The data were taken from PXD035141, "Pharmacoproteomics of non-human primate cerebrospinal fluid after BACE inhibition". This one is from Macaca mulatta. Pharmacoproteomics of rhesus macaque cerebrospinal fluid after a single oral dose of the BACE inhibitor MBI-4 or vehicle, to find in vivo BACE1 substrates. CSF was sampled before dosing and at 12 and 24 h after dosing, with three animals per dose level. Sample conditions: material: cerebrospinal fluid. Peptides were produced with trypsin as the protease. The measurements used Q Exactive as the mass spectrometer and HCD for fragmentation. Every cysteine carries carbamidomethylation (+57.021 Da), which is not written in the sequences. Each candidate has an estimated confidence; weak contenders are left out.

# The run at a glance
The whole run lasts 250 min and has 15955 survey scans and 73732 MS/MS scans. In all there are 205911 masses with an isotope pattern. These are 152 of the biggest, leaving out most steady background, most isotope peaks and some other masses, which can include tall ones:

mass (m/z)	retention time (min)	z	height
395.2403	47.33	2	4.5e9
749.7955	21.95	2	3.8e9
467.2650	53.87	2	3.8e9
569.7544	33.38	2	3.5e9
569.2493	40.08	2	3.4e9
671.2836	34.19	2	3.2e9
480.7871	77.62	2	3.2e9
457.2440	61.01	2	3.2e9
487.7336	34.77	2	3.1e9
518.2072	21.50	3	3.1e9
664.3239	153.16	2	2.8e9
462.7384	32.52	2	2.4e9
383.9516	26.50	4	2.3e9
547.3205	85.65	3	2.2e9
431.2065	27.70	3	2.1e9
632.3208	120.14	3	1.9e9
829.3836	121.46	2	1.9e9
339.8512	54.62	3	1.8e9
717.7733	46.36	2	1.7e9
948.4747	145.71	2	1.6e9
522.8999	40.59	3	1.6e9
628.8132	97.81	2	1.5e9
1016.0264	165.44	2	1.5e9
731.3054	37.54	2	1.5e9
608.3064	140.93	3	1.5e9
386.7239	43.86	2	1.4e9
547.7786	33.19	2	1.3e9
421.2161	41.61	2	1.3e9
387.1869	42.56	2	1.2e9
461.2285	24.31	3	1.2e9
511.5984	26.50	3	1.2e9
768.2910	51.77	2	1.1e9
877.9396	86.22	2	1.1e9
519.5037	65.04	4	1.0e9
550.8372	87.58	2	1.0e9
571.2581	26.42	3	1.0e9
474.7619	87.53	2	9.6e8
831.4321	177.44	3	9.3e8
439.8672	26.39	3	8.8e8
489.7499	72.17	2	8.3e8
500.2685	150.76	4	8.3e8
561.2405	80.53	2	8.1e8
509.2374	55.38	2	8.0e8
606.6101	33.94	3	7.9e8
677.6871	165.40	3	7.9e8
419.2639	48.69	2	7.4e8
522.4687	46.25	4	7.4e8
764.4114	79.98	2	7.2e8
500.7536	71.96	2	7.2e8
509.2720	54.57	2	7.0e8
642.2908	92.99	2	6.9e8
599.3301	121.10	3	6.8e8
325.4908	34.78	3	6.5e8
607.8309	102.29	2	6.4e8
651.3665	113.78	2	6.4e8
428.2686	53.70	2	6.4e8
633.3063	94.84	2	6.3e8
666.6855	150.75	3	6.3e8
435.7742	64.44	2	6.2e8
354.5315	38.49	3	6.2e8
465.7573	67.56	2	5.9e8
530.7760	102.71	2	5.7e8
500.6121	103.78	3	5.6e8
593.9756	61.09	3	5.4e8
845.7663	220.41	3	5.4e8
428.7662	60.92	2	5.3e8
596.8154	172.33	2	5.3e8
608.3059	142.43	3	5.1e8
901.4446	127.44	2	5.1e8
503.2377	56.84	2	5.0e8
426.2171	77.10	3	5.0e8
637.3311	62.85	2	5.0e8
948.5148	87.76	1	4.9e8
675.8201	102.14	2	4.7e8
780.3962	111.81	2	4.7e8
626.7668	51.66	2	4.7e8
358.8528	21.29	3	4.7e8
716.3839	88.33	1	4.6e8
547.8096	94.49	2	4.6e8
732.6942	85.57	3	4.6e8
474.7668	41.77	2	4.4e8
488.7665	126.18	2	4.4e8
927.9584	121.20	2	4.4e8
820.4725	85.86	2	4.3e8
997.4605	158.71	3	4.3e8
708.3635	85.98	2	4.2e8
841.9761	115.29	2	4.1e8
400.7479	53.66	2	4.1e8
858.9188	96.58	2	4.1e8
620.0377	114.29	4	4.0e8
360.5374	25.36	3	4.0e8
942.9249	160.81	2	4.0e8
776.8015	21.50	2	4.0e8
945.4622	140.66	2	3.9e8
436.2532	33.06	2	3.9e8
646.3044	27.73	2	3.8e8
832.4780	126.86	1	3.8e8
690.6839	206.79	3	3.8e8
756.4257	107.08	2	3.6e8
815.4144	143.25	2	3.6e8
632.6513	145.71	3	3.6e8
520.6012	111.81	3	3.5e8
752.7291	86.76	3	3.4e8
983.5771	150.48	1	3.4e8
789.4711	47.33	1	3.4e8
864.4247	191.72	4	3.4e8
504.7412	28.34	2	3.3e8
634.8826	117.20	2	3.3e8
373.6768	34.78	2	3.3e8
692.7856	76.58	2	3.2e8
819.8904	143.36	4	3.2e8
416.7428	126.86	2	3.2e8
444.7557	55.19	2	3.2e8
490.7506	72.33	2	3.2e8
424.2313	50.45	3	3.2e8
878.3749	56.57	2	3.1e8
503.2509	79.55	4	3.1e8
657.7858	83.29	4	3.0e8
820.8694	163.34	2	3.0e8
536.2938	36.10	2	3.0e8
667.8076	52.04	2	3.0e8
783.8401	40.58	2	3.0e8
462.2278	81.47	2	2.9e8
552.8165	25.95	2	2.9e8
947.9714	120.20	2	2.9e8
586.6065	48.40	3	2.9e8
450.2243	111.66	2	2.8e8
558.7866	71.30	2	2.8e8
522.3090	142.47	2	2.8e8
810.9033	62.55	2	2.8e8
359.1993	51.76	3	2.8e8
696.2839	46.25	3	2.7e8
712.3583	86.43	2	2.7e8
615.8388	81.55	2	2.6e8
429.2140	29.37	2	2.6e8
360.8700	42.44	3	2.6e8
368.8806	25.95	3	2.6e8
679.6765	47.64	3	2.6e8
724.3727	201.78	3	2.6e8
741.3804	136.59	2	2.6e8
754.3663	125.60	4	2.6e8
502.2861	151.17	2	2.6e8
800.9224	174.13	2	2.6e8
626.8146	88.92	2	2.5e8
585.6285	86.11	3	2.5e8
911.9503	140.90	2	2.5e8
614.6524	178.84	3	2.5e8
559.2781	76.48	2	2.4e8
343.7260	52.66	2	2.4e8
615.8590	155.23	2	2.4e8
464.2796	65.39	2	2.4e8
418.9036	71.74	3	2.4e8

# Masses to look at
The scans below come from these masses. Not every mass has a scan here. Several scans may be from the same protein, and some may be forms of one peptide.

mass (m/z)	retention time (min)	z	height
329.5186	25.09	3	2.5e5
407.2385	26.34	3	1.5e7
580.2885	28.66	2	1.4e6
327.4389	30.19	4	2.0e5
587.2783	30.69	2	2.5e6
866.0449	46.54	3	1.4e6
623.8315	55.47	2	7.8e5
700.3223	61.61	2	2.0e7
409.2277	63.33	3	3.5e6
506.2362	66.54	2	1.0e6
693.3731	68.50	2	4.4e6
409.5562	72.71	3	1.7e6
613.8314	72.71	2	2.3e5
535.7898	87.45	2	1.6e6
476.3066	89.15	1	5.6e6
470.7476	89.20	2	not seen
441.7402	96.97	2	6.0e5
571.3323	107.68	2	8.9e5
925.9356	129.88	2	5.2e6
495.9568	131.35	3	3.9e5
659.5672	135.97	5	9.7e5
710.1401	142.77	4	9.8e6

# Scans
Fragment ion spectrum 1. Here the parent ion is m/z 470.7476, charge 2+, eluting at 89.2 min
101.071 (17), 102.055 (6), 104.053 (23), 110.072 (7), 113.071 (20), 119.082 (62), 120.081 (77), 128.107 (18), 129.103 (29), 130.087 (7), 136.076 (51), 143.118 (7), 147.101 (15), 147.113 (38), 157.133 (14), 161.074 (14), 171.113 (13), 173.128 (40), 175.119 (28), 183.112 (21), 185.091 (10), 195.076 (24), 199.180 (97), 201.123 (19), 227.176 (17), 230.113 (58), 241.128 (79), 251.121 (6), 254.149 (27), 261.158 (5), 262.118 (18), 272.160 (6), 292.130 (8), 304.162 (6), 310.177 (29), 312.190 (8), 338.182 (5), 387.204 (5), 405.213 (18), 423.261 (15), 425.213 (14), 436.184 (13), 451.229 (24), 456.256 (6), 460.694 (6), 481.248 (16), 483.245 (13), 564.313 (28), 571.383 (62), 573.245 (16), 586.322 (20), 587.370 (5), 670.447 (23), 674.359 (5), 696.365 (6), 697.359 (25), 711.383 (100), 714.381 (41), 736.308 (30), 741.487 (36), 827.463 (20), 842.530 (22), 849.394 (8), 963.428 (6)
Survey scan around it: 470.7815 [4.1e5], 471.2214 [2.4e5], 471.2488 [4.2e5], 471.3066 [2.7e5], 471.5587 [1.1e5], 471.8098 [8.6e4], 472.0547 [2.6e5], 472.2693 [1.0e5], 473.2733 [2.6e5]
Putative peptide: TQFLFER (near certain, 98%)
Identified fragments: 101.07 = immonium Q, 102.06 = immonium E, 120.08 = immonium F, 175.12 = y1, 230.11 = b2, 304.16 = y2, 451.23 = y3, 564.31 = y4, 711.38 = y5

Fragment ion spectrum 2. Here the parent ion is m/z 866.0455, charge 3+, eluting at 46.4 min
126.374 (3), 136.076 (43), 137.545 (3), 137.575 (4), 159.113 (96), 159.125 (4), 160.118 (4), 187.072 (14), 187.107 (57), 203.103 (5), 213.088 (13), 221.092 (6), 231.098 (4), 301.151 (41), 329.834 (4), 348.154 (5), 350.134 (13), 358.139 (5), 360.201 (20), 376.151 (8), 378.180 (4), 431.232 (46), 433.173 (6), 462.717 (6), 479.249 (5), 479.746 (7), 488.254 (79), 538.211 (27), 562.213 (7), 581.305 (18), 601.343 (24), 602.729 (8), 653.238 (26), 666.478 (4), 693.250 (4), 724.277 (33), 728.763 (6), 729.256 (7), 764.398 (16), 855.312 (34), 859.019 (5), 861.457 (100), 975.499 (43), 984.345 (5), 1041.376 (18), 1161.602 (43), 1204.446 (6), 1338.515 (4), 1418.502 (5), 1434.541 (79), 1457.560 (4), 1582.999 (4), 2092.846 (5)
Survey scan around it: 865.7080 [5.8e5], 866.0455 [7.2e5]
Putative peptide: no peptide assigned

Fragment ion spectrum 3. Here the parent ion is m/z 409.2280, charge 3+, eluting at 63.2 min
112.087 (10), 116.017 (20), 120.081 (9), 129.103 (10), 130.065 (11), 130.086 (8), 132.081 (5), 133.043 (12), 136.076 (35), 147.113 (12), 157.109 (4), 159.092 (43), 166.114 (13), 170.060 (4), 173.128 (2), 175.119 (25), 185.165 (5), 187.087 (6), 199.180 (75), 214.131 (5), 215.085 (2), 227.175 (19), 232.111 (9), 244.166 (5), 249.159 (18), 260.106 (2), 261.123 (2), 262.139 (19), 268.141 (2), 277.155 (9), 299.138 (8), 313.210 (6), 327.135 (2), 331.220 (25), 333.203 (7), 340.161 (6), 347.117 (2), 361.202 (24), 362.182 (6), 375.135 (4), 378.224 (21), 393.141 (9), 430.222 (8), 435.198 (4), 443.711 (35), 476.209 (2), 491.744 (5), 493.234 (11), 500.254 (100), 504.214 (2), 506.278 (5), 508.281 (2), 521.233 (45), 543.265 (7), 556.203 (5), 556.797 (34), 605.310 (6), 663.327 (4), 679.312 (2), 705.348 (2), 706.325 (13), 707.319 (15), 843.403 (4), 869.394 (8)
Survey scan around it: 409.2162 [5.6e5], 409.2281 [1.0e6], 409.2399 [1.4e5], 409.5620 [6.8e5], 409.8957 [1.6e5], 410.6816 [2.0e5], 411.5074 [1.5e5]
Putative peptide: LLIYYNDRR (near certain, 99%)
Identified fragments: 112.09 = immonium R-NH3, 136.08 = immonium Y, 157.11 = y1-H2O, 166.11 = y2++, 175.12 = y1, 199.18 = a2, 227.18 = b2, 249.16 = internal IY-CO, 277.16 = internal IY, 299.14 = internal YY-CO, 313.21 = y2-H2O, 327.14 = internal YY, 331.22 = y2, 362.18 = y5++, 393.14 = internal YND, 435.20 = y6-NH3++, 443.71 = y6++, 491.74 = y7-NH3++, 500.25 = y7++, 543.27 = y4-NH3, 556.20 = internal YYND, 556.80 = y8++, 705.35 = y5-H2O, 706.33 = y5-NH3, 869.39 = y6-NH3

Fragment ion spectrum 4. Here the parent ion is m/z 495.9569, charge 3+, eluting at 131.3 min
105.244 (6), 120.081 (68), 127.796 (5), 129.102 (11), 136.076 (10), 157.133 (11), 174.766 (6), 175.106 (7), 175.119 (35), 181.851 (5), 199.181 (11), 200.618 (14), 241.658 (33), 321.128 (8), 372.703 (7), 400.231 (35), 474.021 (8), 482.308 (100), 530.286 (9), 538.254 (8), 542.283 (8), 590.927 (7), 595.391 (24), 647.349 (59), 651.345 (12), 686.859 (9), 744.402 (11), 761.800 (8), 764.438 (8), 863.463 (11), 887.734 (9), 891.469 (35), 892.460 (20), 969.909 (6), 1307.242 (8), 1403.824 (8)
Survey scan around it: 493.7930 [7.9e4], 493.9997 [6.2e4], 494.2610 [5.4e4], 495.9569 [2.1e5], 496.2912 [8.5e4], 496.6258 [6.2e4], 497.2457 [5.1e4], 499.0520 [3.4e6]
Putative peptide: RVLYDPFLPPLR (very likely, 90%)
Identified fragments: 120.08 = immonium F, 136.08 = immonium Y, 175.12 = y1, 241.66 = y4++, 372.70 = b6++, 482.31 = y4, 595.39 = y5, 647.35 = b5, 744.40 = b6, 891.47 = b7

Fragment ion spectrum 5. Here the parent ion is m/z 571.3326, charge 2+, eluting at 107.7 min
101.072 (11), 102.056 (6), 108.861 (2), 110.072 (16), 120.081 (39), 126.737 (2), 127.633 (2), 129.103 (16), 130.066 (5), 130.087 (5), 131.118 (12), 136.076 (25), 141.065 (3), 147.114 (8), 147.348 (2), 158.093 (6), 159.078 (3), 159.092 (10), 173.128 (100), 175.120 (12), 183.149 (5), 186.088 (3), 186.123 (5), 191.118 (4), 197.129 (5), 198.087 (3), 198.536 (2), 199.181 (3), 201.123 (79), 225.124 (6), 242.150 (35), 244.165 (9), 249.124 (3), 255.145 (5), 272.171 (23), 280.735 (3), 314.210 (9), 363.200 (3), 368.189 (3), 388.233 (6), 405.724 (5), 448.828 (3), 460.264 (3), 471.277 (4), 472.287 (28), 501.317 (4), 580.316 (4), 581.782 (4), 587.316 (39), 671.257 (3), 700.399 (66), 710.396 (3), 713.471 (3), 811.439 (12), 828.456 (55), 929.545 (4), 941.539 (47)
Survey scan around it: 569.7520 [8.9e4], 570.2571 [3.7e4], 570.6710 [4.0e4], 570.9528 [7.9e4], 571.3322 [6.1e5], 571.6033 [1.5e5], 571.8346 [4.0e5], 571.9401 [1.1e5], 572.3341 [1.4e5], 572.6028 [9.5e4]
Putative peptide: not identified

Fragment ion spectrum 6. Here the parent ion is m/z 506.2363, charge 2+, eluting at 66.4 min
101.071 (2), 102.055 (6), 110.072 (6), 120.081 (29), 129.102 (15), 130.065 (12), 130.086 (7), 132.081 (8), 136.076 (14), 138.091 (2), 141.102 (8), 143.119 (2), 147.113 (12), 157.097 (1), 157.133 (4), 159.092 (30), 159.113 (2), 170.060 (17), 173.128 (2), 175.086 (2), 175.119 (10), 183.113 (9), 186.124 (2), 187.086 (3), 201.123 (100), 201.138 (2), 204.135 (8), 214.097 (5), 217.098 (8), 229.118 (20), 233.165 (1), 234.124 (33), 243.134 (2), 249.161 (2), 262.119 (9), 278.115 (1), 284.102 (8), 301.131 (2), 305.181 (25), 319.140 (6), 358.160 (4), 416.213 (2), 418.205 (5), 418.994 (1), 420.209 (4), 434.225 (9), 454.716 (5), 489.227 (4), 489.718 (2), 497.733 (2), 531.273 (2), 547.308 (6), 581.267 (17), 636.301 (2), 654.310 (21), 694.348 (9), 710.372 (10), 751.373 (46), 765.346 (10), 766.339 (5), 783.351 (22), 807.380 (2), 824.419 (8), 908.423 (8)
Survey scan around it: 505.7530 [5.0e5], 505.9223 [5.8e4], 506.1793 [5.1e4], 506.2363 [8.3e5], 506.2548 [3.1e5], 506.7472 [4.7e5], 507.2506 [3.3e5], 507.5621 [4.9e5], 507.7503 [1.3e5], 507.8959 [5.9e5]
Putative peptide: DLEFSDTGK (near certain, 99%)
Identified fragments: 102.06 = immonium E, 120.08 = immonium F, 129.10 = y1-H2O, 130.09 = y1-NH3, 147.11 = y1, 186.12 = y2-H2O, 201.12 = a2, 204.14 = y2, 229.12 = b2, 243.13 = internal LE, 305.18 = y3, 358.16 = b3, 420.21 = y4, 489.23 = y5-H2O, 636.30 = y6-H2O, 654.31 = y6, 765.35 = y7-H2O, 783.35 = y7

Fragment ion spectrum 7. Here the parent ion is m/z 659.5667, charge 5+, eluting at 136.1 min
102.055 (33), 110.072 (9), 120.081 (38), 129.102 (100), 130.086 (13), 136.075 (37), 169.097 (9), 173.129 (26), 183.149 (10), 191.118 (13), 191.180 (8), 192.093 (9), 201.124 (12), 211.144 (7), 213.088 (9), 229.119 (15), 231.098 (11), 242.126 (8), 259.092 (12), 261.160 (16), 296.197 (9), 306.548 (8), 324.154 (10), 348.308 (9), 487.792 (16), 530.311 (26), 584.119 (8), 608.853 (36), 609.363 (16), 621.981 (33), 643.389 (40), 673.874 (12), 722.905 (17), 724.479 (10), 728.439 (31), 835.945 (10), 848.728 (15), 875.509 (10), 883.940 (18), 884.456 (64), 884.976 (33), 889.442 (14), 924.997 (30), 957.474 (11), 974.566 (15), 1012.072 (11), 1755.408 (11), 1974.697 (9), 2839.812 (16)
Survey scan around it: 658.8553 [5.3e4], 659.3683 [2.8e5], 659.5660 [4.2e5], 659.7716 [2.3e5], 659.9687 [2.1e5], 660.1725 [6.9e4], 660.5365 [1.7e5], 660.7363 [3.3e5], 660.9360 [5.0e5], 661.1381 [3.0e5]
Putative peptide: LSLKPALTEESVKEPPEVEEIVFPRQLSK selected as M+1 (very likely, 90%)
Identified fragments: 102.06 = immonium E, 120.08 = immonium F, 129.10 = y1-H2O, 130.09 = y1-NH3, 173.13 = a2, 201.12 = b2, 296.20 = b3-H2O, 324.15 = internal EPP, 487.79 = y8++, 608.85 = y10++, 722.91 = y12++, 728.44 = y6, 835.95 = y14++, 875.51 = y7, 925.00 = b17++, 974.57 = y8

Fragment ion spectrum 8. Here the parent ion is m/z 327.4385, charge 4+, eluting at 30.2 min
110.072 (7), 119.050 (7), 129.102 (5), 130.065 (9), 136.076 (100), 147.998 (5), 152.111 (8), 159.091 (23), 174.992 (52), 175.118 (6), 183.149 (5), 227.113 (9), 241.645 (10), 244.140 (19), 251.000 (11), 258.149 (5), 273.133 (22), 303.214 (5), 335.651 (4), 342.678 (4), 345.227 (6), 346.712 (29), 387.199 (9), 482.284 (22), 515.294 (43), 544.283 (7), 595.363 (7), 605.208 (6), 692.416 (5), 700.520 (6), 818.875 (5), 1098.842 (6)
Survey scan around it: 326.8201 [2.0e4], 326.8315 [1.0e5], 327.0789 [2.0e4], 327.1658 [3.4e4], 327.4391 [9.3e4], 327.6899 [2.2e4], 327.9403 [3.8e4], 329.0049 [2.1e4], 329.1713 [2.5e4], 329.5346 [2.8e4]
Putative peptide: SRVSGGAPLHLGR (near certain, 99%)
Identified fragments: 110.07 = immonium H, 175.12 = y1, 227.11 = b2-NH3, 241.65 = y4++, 244.14 = b2, 345.23 = y3, 346.71 = y6++, 482.28 = y4, 544.28 = b6, 595.36 = y5, 692.42 = y6

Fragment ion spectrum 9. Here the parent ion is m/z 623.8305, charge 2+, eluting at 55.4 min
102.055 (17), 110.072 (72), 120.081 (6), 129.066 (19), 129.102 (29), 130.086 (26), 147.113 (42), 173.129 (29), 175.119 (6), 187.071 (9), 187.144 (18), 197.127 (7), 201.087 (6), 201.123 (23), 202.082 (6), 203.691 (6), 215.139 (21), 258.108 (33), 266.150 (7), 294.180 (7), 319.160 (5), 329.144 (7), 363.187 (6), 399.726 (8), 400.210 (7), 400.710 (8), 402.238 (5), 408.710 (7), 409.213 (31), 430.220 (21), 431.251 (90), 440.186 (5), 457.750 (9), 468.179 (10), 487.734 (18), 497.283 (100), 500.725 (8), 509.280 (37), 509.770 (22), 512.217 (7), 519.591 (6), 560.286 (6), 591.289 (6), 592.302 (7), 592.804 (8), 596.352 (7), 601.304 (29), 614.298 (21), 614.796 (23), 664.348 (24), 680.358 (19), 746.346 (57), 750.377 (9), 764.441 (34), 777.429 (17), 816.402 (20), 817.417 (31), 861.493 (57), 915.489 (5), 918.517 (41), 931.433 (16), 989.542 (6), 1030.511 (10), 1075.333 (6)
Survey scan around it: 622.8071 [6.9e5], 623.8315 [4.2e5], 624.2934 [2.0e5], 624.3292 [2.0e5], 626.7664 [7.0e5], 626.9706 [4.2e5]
Putative peptide: AGEAGPPAVPGPAR (near certain, 99%)
Identified fragments: 102.06 = immonium E, 129.07 = b2, 175.12 = y1, 258.11 = b3, 266.15 = internal PPA, 329.14 = b4, 431.25 = y9++, 497.28 = y5, 596.35 = y6, 750.38 = b9, 764.44 = y8, 861.49 = y9, 918.52 = y10

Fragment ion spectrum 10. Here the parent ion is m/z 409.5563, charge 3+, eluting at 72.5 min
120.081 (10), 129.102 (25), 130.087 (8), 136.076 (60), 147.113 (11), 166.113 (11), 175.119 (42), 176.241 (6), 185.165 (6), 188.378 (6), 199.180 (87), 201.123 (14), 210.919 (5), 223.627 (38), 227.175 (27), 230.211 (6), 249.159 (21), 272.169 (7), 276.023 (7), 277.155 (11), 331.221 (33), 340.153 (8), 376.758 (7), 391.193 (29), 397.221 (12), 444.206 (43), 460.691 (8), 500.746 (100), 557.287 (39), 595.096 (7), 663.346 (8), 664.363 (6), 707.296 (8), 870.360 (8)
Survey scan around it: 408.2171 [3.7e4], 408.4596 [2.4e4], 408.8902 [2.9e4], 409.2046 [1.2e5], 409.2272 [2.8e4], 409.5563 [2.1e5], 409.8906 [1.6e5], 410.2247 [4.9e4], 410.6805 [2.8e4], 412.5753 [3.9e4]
Against scan 3, this peptide measures about 0.98 Da heavier. Recurring here: scan 3's b2, y1, y2 and y2++. Shifted by that mass, divided by the ion's charge: that scan's y6++ to 444.21, y7++ to 500.75, y8++ to 557.29.
Putative peptide: LLIYYN[Deamidated]DRR (near certain, 98%)
Identified fragments: 136.08 = immonium Y, 166.11 = y2++, 175.12 = y1, 199.18 = a2, 223.63 = y3++, 227.18 = b2, 249.16 = internal IY-CO, 277.16 = internal IY, 331.22 = y2, 444.21 = y6++, 500.75 = y7++, 557.29 = y8++

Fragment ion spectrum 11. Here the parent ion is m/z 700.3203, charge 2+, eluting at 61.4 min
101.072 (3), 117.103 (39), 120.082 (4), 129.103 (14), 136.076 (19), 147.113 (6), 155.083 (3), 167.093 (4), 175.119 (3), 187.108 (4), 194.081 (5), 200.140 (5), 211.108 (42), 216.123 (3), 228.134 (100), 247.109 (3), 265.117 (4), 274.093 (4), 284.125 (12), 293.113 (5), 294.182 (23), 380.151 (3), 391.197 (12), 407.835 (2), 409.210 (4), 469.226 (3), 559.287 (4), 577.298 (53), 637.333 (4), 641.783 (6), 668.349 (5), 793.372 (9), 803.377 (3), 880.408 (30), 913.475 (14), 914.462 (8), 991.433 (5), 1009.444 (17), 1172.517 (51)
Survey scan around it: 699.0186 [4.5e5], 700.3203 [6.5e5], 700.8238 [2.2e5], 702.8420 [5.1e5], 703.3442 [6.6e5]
Putative peptide: VQYESSEPADFK (near certain, 99%)
Identified fragments: 101.07 = immonium Q, 120.08 = immonium F, 129.10 = y1-H2O, 136.08 = immonium Y, 147.11 = y1, 200.14 = a2, 211.11 = b2-NH3, 228.13 = b2, 265.12 = internal YE-CO, 284.13 = internal PAD, 293.11 = internal YE, 294.18 = y2, 391.20 = b3, 409.21 = y3, 559.29 = y5-H2O, 577.30 = y5, 641.78 = y11-H2O++, 793.37 = y7, 880.41 = y8, 991.43 = b9, 1009.44 = y9, 1172.52 = y10

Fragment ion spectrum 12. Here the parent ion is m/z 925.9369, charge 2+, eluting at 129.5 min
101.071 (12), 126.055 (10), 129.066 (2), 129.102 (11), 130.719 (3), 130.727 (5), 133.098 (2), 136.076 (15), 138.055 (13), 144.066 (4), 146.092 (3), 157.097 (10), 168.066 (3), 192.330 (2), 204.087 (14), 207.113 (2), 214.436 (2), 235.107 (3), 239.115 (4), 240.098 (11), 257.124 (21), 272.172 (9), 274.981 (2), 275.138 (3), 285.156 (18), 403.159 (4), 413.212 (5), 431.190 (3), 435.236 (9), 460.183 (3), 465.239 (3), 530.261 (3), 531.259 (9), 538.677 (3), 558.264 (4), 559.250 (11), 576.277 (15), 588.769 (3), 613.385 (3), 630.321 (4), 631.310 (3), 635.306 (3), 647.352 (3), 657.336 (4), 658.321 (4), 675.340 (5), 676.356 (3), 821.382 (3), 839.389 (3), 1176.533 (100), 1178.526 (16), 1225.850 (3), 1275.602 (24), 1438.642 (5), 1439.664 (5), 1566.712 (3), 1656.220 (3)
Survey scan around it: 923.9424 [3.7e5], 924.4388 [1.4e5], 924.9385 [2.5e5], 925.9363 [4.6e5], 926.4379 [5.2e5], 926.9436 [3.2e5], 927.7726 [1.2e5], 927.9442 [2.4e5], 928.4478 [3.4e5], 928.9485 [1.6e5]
Putative peptide: GVQQYVPEEWAEYPR (near certain, 99%)
Identified fragments: 101.07 = immonium Q, 129.10 = a2, 136.08 = immonium Y, 157.10 = b2, 257.12 = internal QQ, 272.17 = y2, 285.16 = b3, 413.21 = b4, 435.24 = y3, 558.26 = b5-H2O, 559.25 = b5-NH3, 576.28 = b5, 588.77 = y9++, 635.31 = y5, 647.35 = a6, 657.34 = b6-H2O, 658.32 = b6-NH3, 675.34 = b6, 821.38 = y6, 839.39 = y13-NH3++, 1176.53 = y9, 1275.60 = y10, 1438.64 = y11, 1566.71 = y12

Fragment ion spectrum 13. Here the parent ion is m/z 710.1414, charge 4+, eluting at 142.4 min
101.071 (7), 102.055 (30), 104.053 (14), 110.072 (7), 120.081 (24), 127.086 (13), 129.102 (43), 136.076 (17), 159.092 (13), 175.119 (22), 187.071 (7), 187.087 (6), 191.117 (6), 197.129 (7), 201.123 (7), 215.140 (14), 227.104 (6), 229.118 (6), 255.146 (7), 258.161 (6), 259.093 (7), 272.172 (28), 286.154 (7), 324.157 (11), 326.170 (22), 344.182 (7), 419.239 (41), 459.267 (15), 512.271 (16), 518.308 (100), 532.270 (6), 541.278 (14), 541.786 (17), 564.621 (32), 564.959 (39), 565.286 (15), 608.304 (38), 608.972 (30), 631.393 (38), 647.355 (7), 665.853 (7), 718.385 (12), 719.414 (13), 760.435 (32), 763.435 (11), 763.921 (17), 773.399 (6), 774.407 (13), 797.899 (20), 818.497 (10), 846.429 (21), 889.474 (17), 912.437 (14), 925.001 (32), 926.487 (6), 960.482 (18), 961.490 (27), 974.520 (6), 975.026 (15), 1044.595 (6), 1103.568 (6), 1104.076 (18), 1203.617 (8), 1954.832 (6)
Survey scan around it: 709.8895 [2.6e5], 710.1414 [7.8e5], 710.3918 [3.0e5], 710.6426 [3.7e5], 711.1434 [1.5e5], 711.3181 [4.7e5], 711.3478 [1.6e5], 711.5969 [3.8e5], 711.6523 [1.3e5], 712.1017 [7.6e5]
Putative peptide: LSLKPALTEESVKEPPEVEEIVFPR selected as M+1 (very likely, 90%)
Identified fragments: 102.06 = immonium E, 120.08 = immonium F, 175.12 = y1, 201.12 = b2, 255.15 = y2-NH3, 272.17 = y2, 324.16 = internal EPP, 326.17 = internal PEV, 344.18 = internal LTE, 419.24 = y3, 512.27 = internal PALTE, 518.31 = y4, 631.39 = y5, 760.44 = y6, 763.44 = b14++, 889.47 = y7, 925.00 = b17++, 1103.57 = b20++, 1104.08 = b20++ 13C

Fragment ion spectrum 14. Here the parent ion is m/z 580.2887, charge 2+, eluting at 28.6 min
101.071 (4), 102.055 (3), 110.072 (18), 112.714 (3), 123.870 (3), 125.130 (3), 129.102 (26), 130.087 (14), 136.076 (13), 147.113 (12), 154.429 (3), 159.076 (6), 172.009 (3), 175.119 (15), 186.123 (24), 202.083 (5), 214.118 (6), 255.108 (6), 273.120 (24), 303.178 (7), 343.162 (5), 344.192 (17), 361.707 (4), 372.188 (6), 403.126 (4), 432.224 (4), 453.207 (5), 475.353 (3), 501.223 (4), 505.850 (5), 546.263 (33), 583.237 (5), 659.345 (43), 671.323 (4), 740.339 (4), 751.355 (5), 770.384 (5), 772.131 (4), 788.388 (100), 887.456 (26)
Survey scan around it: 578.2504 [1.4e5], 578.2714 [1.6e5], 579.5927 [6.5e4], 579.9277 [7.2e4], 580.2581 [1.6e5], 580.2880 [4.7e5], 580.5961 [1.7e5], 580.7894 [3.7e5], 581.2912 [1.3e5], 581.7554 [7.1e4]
Putative peptide: ASNVEINEGAR (near certain, 99%)
Identified fragments: 102.06 = immonium E, 159.08 = b2, 175.12 = y1, 186.12 = internal NV-CO, 202.08 = internal SN, 214.12 = internal NV, 255.11 = b3-H2O, 273.12 = b3, 303.18 = y3, 343.16 = internal NVE, 344.19 = a4, 372.19 = b4, 432.22 = y4, 501.22 = b5, 546.26 = y5, 659.35 = y6, 770.38 = y7-H2O, 788.39 = y7, 887.46 = y8

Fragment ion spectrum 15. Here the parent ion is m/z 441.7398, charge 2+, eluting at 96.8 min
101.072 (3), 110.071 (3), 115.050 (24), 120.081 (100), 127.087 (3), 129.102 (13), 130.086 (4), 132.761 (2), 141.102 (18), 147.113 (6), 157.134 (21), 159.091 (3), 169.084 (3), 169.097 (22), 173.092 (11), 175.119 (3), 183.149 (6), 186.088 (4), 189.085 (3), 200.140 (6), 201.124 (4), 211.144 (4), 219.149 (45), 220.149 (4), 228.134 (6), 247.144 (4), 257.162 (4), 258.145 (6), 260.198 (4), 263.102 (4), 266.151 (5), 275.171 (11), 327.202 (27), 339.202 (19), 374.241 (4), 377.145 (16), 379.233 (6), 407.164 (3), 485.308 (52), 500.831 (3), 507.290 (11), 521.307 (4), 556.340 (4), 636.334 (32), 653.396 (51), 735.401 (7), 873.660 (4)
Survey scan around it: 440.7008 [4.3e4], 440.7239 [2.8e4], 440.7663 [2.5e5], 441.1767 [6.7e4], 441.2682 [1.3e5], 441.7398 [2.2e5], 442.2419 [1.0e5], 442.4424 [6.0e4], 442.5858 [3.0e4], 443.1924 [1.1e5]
Putative peptide: FVDFNIK (near certain, 99%)
Identified fragments: 120.08 = immonium F, 129.10 = y1-H2O, 130.09 = y1-NH3, 147.11 = y1, 219.15 = a2, 247.14 = b2, 260.20 = y2, 374.24 = y3, 377.15 = internal DFN, 521.31 = y4, 636.33 = y5, 735.40 = y6

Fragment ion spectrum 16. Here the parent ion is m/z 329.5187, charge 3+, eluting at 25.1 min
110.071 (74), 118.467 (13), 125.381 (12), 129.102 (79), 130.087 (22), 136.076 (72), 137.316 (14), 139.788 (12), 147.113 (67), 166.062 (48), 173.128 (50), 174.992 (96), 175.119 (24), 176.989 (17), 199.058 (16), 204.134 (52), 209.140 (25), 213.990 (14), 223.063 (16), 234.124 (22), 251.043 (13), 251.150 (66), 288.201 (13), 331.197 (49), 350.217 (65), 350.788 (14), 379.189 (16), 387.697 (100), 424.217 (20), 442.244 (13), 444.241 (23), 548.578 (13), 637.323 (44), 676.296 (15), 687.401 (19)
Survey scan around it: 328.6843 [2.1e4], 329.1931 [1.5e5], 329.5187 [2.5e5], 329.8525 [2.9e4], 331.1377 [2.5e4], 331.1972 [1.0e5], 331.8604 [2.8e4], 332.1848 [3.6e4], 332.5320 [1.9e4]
Putative peptide: VIHVNGYGK (near certain, 99%)
Identified fragments: 110.07 = immonium H, 129.10 = y1-H2O, 130.09 = y1-NH3, 136.08 = immonium Y, 147.11 = y1, 204.13 = y2, 251.15 = internal IH, 350.22 = b3, 387.70 = y7++, 424.22 = y4, 444.24 = y8++, 637.32 = y6

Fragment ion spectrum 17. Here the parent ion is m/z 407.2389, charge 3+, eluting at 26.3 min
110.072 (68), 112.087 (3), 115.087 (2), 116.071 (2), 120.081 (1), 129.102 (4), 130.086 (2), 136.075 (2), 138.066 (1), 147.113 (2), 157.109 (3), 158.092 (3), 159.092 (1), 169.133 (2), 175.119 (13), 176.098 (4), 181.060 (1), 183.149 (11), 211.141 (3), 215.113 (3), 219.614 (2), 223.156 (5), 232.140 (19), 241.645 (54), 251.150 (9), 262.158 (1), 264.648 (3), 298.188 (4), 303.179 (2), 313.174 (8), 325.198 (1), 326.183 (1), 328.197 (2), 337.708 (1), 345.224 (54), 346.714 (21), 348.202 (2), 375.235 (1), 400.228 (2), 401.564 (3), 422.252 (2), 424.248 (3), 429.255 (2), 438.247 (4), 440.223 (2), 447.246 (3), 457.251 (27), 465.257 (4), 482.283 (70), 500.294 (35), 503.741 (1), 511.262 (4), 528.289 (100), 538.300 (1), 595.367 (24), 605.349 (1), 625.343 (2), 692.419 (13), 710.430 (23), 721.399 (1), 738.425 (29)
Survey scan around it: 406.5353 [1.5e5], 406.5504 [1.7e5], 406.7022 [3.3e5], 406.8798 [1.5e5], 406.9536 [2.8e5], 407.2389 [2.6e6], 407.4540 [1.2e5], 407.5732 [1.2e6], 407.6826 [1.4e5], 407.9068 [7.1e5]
Compared with scan 8, the neutral mass is about 87.03 Da lighter. Recurring here: scan 8's y1, y3, y4, y4++, y5, y6 and y6++. Shifted by that mass: that scan's b6 to 457.25 (b5 here).
Putative peptide: RVSGGAPLHLGR (near certain, 99%)
Identified fragments: 110.07 = immonium H, 112.09 = immonium R-NH3, 120.08 = b2-NH3++, 157.11 = y1-H2O, 158.09 = y1-NH3, 175.12 = y1, 215.11 = y2-NH3, 223.16 = internal LH-CO, 232.14 = y2, 241.65 = y4++, 251.15 = internal LH, 264.65 = b6++, 298.19 = y5++, 313.17 = b7++, 325.20 = b3-H2O, 326.18 = b3-NH3, 328.20 = y3-NH3, 345.22 = y3, 346.71 = y6++, 348.20 = internal PLH, 400.23 = b4, 401.56 = precursor-NH3+++, 429.26 = a5, 438.25 = b9++, 440.22 = b5-NH3, 457.25 = b5, 465.26 = y4-NH3, 482.28 = y4, 500.29 = a6, 511.26 = b6-NH3, 528.29 = b6, 595.37 = y5, 625.34 = b7, 692.42 = y6, 710.43 = a8, 721.40 = b8-NH3, 738.43 = b8

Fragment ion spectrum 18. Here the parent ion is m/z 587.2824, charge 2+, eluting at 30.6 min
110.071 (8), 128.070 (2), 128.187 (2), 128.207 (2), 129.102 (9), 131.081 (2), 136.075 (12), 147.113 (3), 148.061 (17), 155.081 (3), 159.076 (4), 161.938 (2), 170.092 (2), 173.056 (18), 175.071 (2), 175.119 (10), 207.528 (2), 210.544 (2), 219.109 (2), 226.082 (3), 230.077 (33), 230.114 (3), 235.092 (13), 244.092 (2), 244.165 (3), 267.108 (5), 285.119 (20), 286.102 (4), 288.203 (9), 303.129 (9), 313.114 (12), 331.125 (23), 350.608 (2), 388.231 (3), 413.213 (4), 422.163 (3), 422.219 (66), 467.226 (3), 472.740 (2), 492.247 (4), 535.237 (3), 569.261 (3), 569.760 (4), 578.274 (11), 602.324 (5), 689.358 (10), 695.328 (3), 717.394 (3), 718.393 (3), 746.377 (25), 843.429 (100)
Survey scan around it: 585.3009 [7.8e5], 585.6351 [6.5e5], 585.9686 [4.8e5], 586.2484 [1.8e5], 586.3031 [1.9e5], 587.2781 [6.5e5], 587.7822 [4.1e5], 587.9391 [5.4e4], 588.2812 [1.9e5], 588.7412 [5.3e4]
Putative peptide: DGGTPGSGQELR (very likely, 90%)
Identified fragments: 131.08 = internal GT-CO, 155.08 = internal PG, 159.08 = internal GT, 173.06 = b2, 175.12 = y1, 230.08 = b3, 288.20 = y2, 303.13 = a4, 313.11 = b4-H2O, 331.13 = b4, 413.21 = y8-H2O++, 422.22 = y8++, 472.74 = y9++, 492.25 = y10-H2O++, 578.27 = precursor-H2O++, 602.32 = y5, 689.36 = y6, 746.38 = y7, 843.43 = y8

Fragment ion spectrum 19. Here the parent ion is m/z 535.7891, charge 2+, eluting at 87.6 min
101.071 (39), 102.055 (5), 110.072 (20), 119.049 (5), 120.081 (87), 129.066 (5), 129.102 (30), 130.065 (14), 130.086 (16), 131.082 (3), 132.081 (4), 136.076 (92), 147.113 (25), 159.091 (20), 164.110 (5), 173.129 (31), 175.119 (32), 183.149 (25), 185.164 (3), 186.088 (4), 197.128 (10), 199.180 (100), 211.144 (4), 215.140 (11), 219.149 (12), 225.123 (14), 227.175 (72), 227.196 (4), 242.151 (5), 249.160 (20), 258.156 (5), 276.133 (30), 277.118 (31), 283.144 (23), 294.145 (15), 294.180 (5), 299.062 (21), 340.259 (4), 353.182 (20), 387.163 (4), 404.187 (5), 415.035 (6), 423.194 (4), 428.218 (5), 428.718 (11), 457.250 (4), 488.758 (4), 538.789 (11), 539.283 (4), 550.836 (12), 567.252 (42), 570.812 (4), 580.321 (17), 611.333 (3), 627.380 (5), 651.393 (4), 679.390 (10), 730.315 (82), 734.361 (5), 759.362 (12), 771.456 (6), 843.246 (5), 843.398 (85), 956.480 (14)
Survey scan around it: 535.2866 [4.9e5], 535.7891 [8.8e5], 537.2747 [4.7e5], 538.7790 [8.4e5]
Putative peptide: LLIYYNDR selected as M+1 (near certain, 99%)
Identified fragments: 136.08 = immonium Y, 175.12 = y1, 199.18 = a2, 227.18 = b2, 340.26 = b3, 387.16 = y3-NH3, 404.19 = y3, 567.25 = y4, 730.32 = y5, 843.40 = y6, 956.48 = y7

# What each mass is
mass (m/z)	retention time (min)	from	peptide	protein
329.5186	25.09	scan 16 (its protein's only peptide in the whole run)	VIHVNGYGK	DLD (rests on one peptide)
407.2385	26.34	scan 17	RVSGGAPLHLGR	GPR37L1
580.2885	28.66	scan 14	ASNVEINEGAR	HS6ST3
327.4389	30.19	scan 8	SRVSGGAPLHLGR	GPR37L1
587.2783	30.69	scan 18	DGGTPGSGQELR	GPR37L1
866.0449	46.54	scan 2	no label	-
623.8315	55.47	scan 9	AGEAGPPAVPGPAR	HS6ST3
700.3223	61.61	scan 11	VQYESSEPADFK	CDH2
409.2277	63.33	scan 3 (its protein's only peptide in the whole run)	LLIYYNDRR	Anti-quaternary epitope monoclonal antibody light chain (F1D892) (rests on one peptide)
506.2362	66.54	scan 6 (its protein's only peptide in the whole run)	DLEFSDTGK	SCN4B (rests on one peptide)
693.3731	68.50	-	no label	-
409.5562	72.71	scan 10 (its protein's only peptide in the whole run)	LLIYYN[Deamidated]DRR	Anti-quaternary epitope monoclonal antibody light chain (F1D892) (rests on one peptide)
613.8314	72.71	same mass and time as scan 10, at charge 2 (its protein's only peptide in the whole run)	LLIYYN[Deamidated]DRR	Anti-quaternary epitope monoclonal antibody light chain (F1D892) (rests on one peptide)
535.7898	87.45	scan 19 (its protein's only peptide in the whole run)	LLIYYNDR selected as M+1	Anti-quaternary epitope monoclonal antibody light chain (F1D892) (rests on one peptide)
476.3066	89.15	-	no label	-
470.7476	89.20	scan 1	TQFLFER	HS6ST3
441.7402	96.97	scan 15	FVDFNIK	HS6ST3
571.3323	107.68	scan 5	no label	-
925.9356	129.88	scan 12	GVQQYVPEEWAEYPR	GPR37L1
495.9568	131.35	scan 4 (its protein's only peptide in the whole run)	RVLYDPFLPPLR	CA11 (rests on one peptide)
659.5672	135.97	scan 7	LSLKPALTEESVKEPPEVEEIVFPRQLSK selected as M+1	CDH2
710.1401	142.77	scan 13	LSLKPALTEESVKEPPEVEEIVFPR selected as M+1	CDH2

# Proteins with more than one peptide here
- Scans 1, 9, 14 and 15: 4 peptides of Heparan-sulfate 6-O-sulfotransferase (HS6ST3, F6TT40). These scans cover residues 43-56, 135-141, 358-364 and 382-392 of its 469 residues.
- Scans 3, 10 and 19: 2 peptides of Anti-quaternary epitope monoclonal antibody light chain (F1D892). These scans cover residues 53-61 of its 141 residues.
- Scans 7, 11 and 13: 3 peptides of Cadherin-2 (CDH2, F6WI86). These scans cover residues 69-80 and 121-149 of its 906 residues.
- Scans 8, 12, 17 and 18: 4 peptides of G protein-coupled receptor 37 like 1 (GPR37L1, A0A5F7ZJY0). These scans cover residues 20-32, 55-69 and 92-103 of its 491 residues.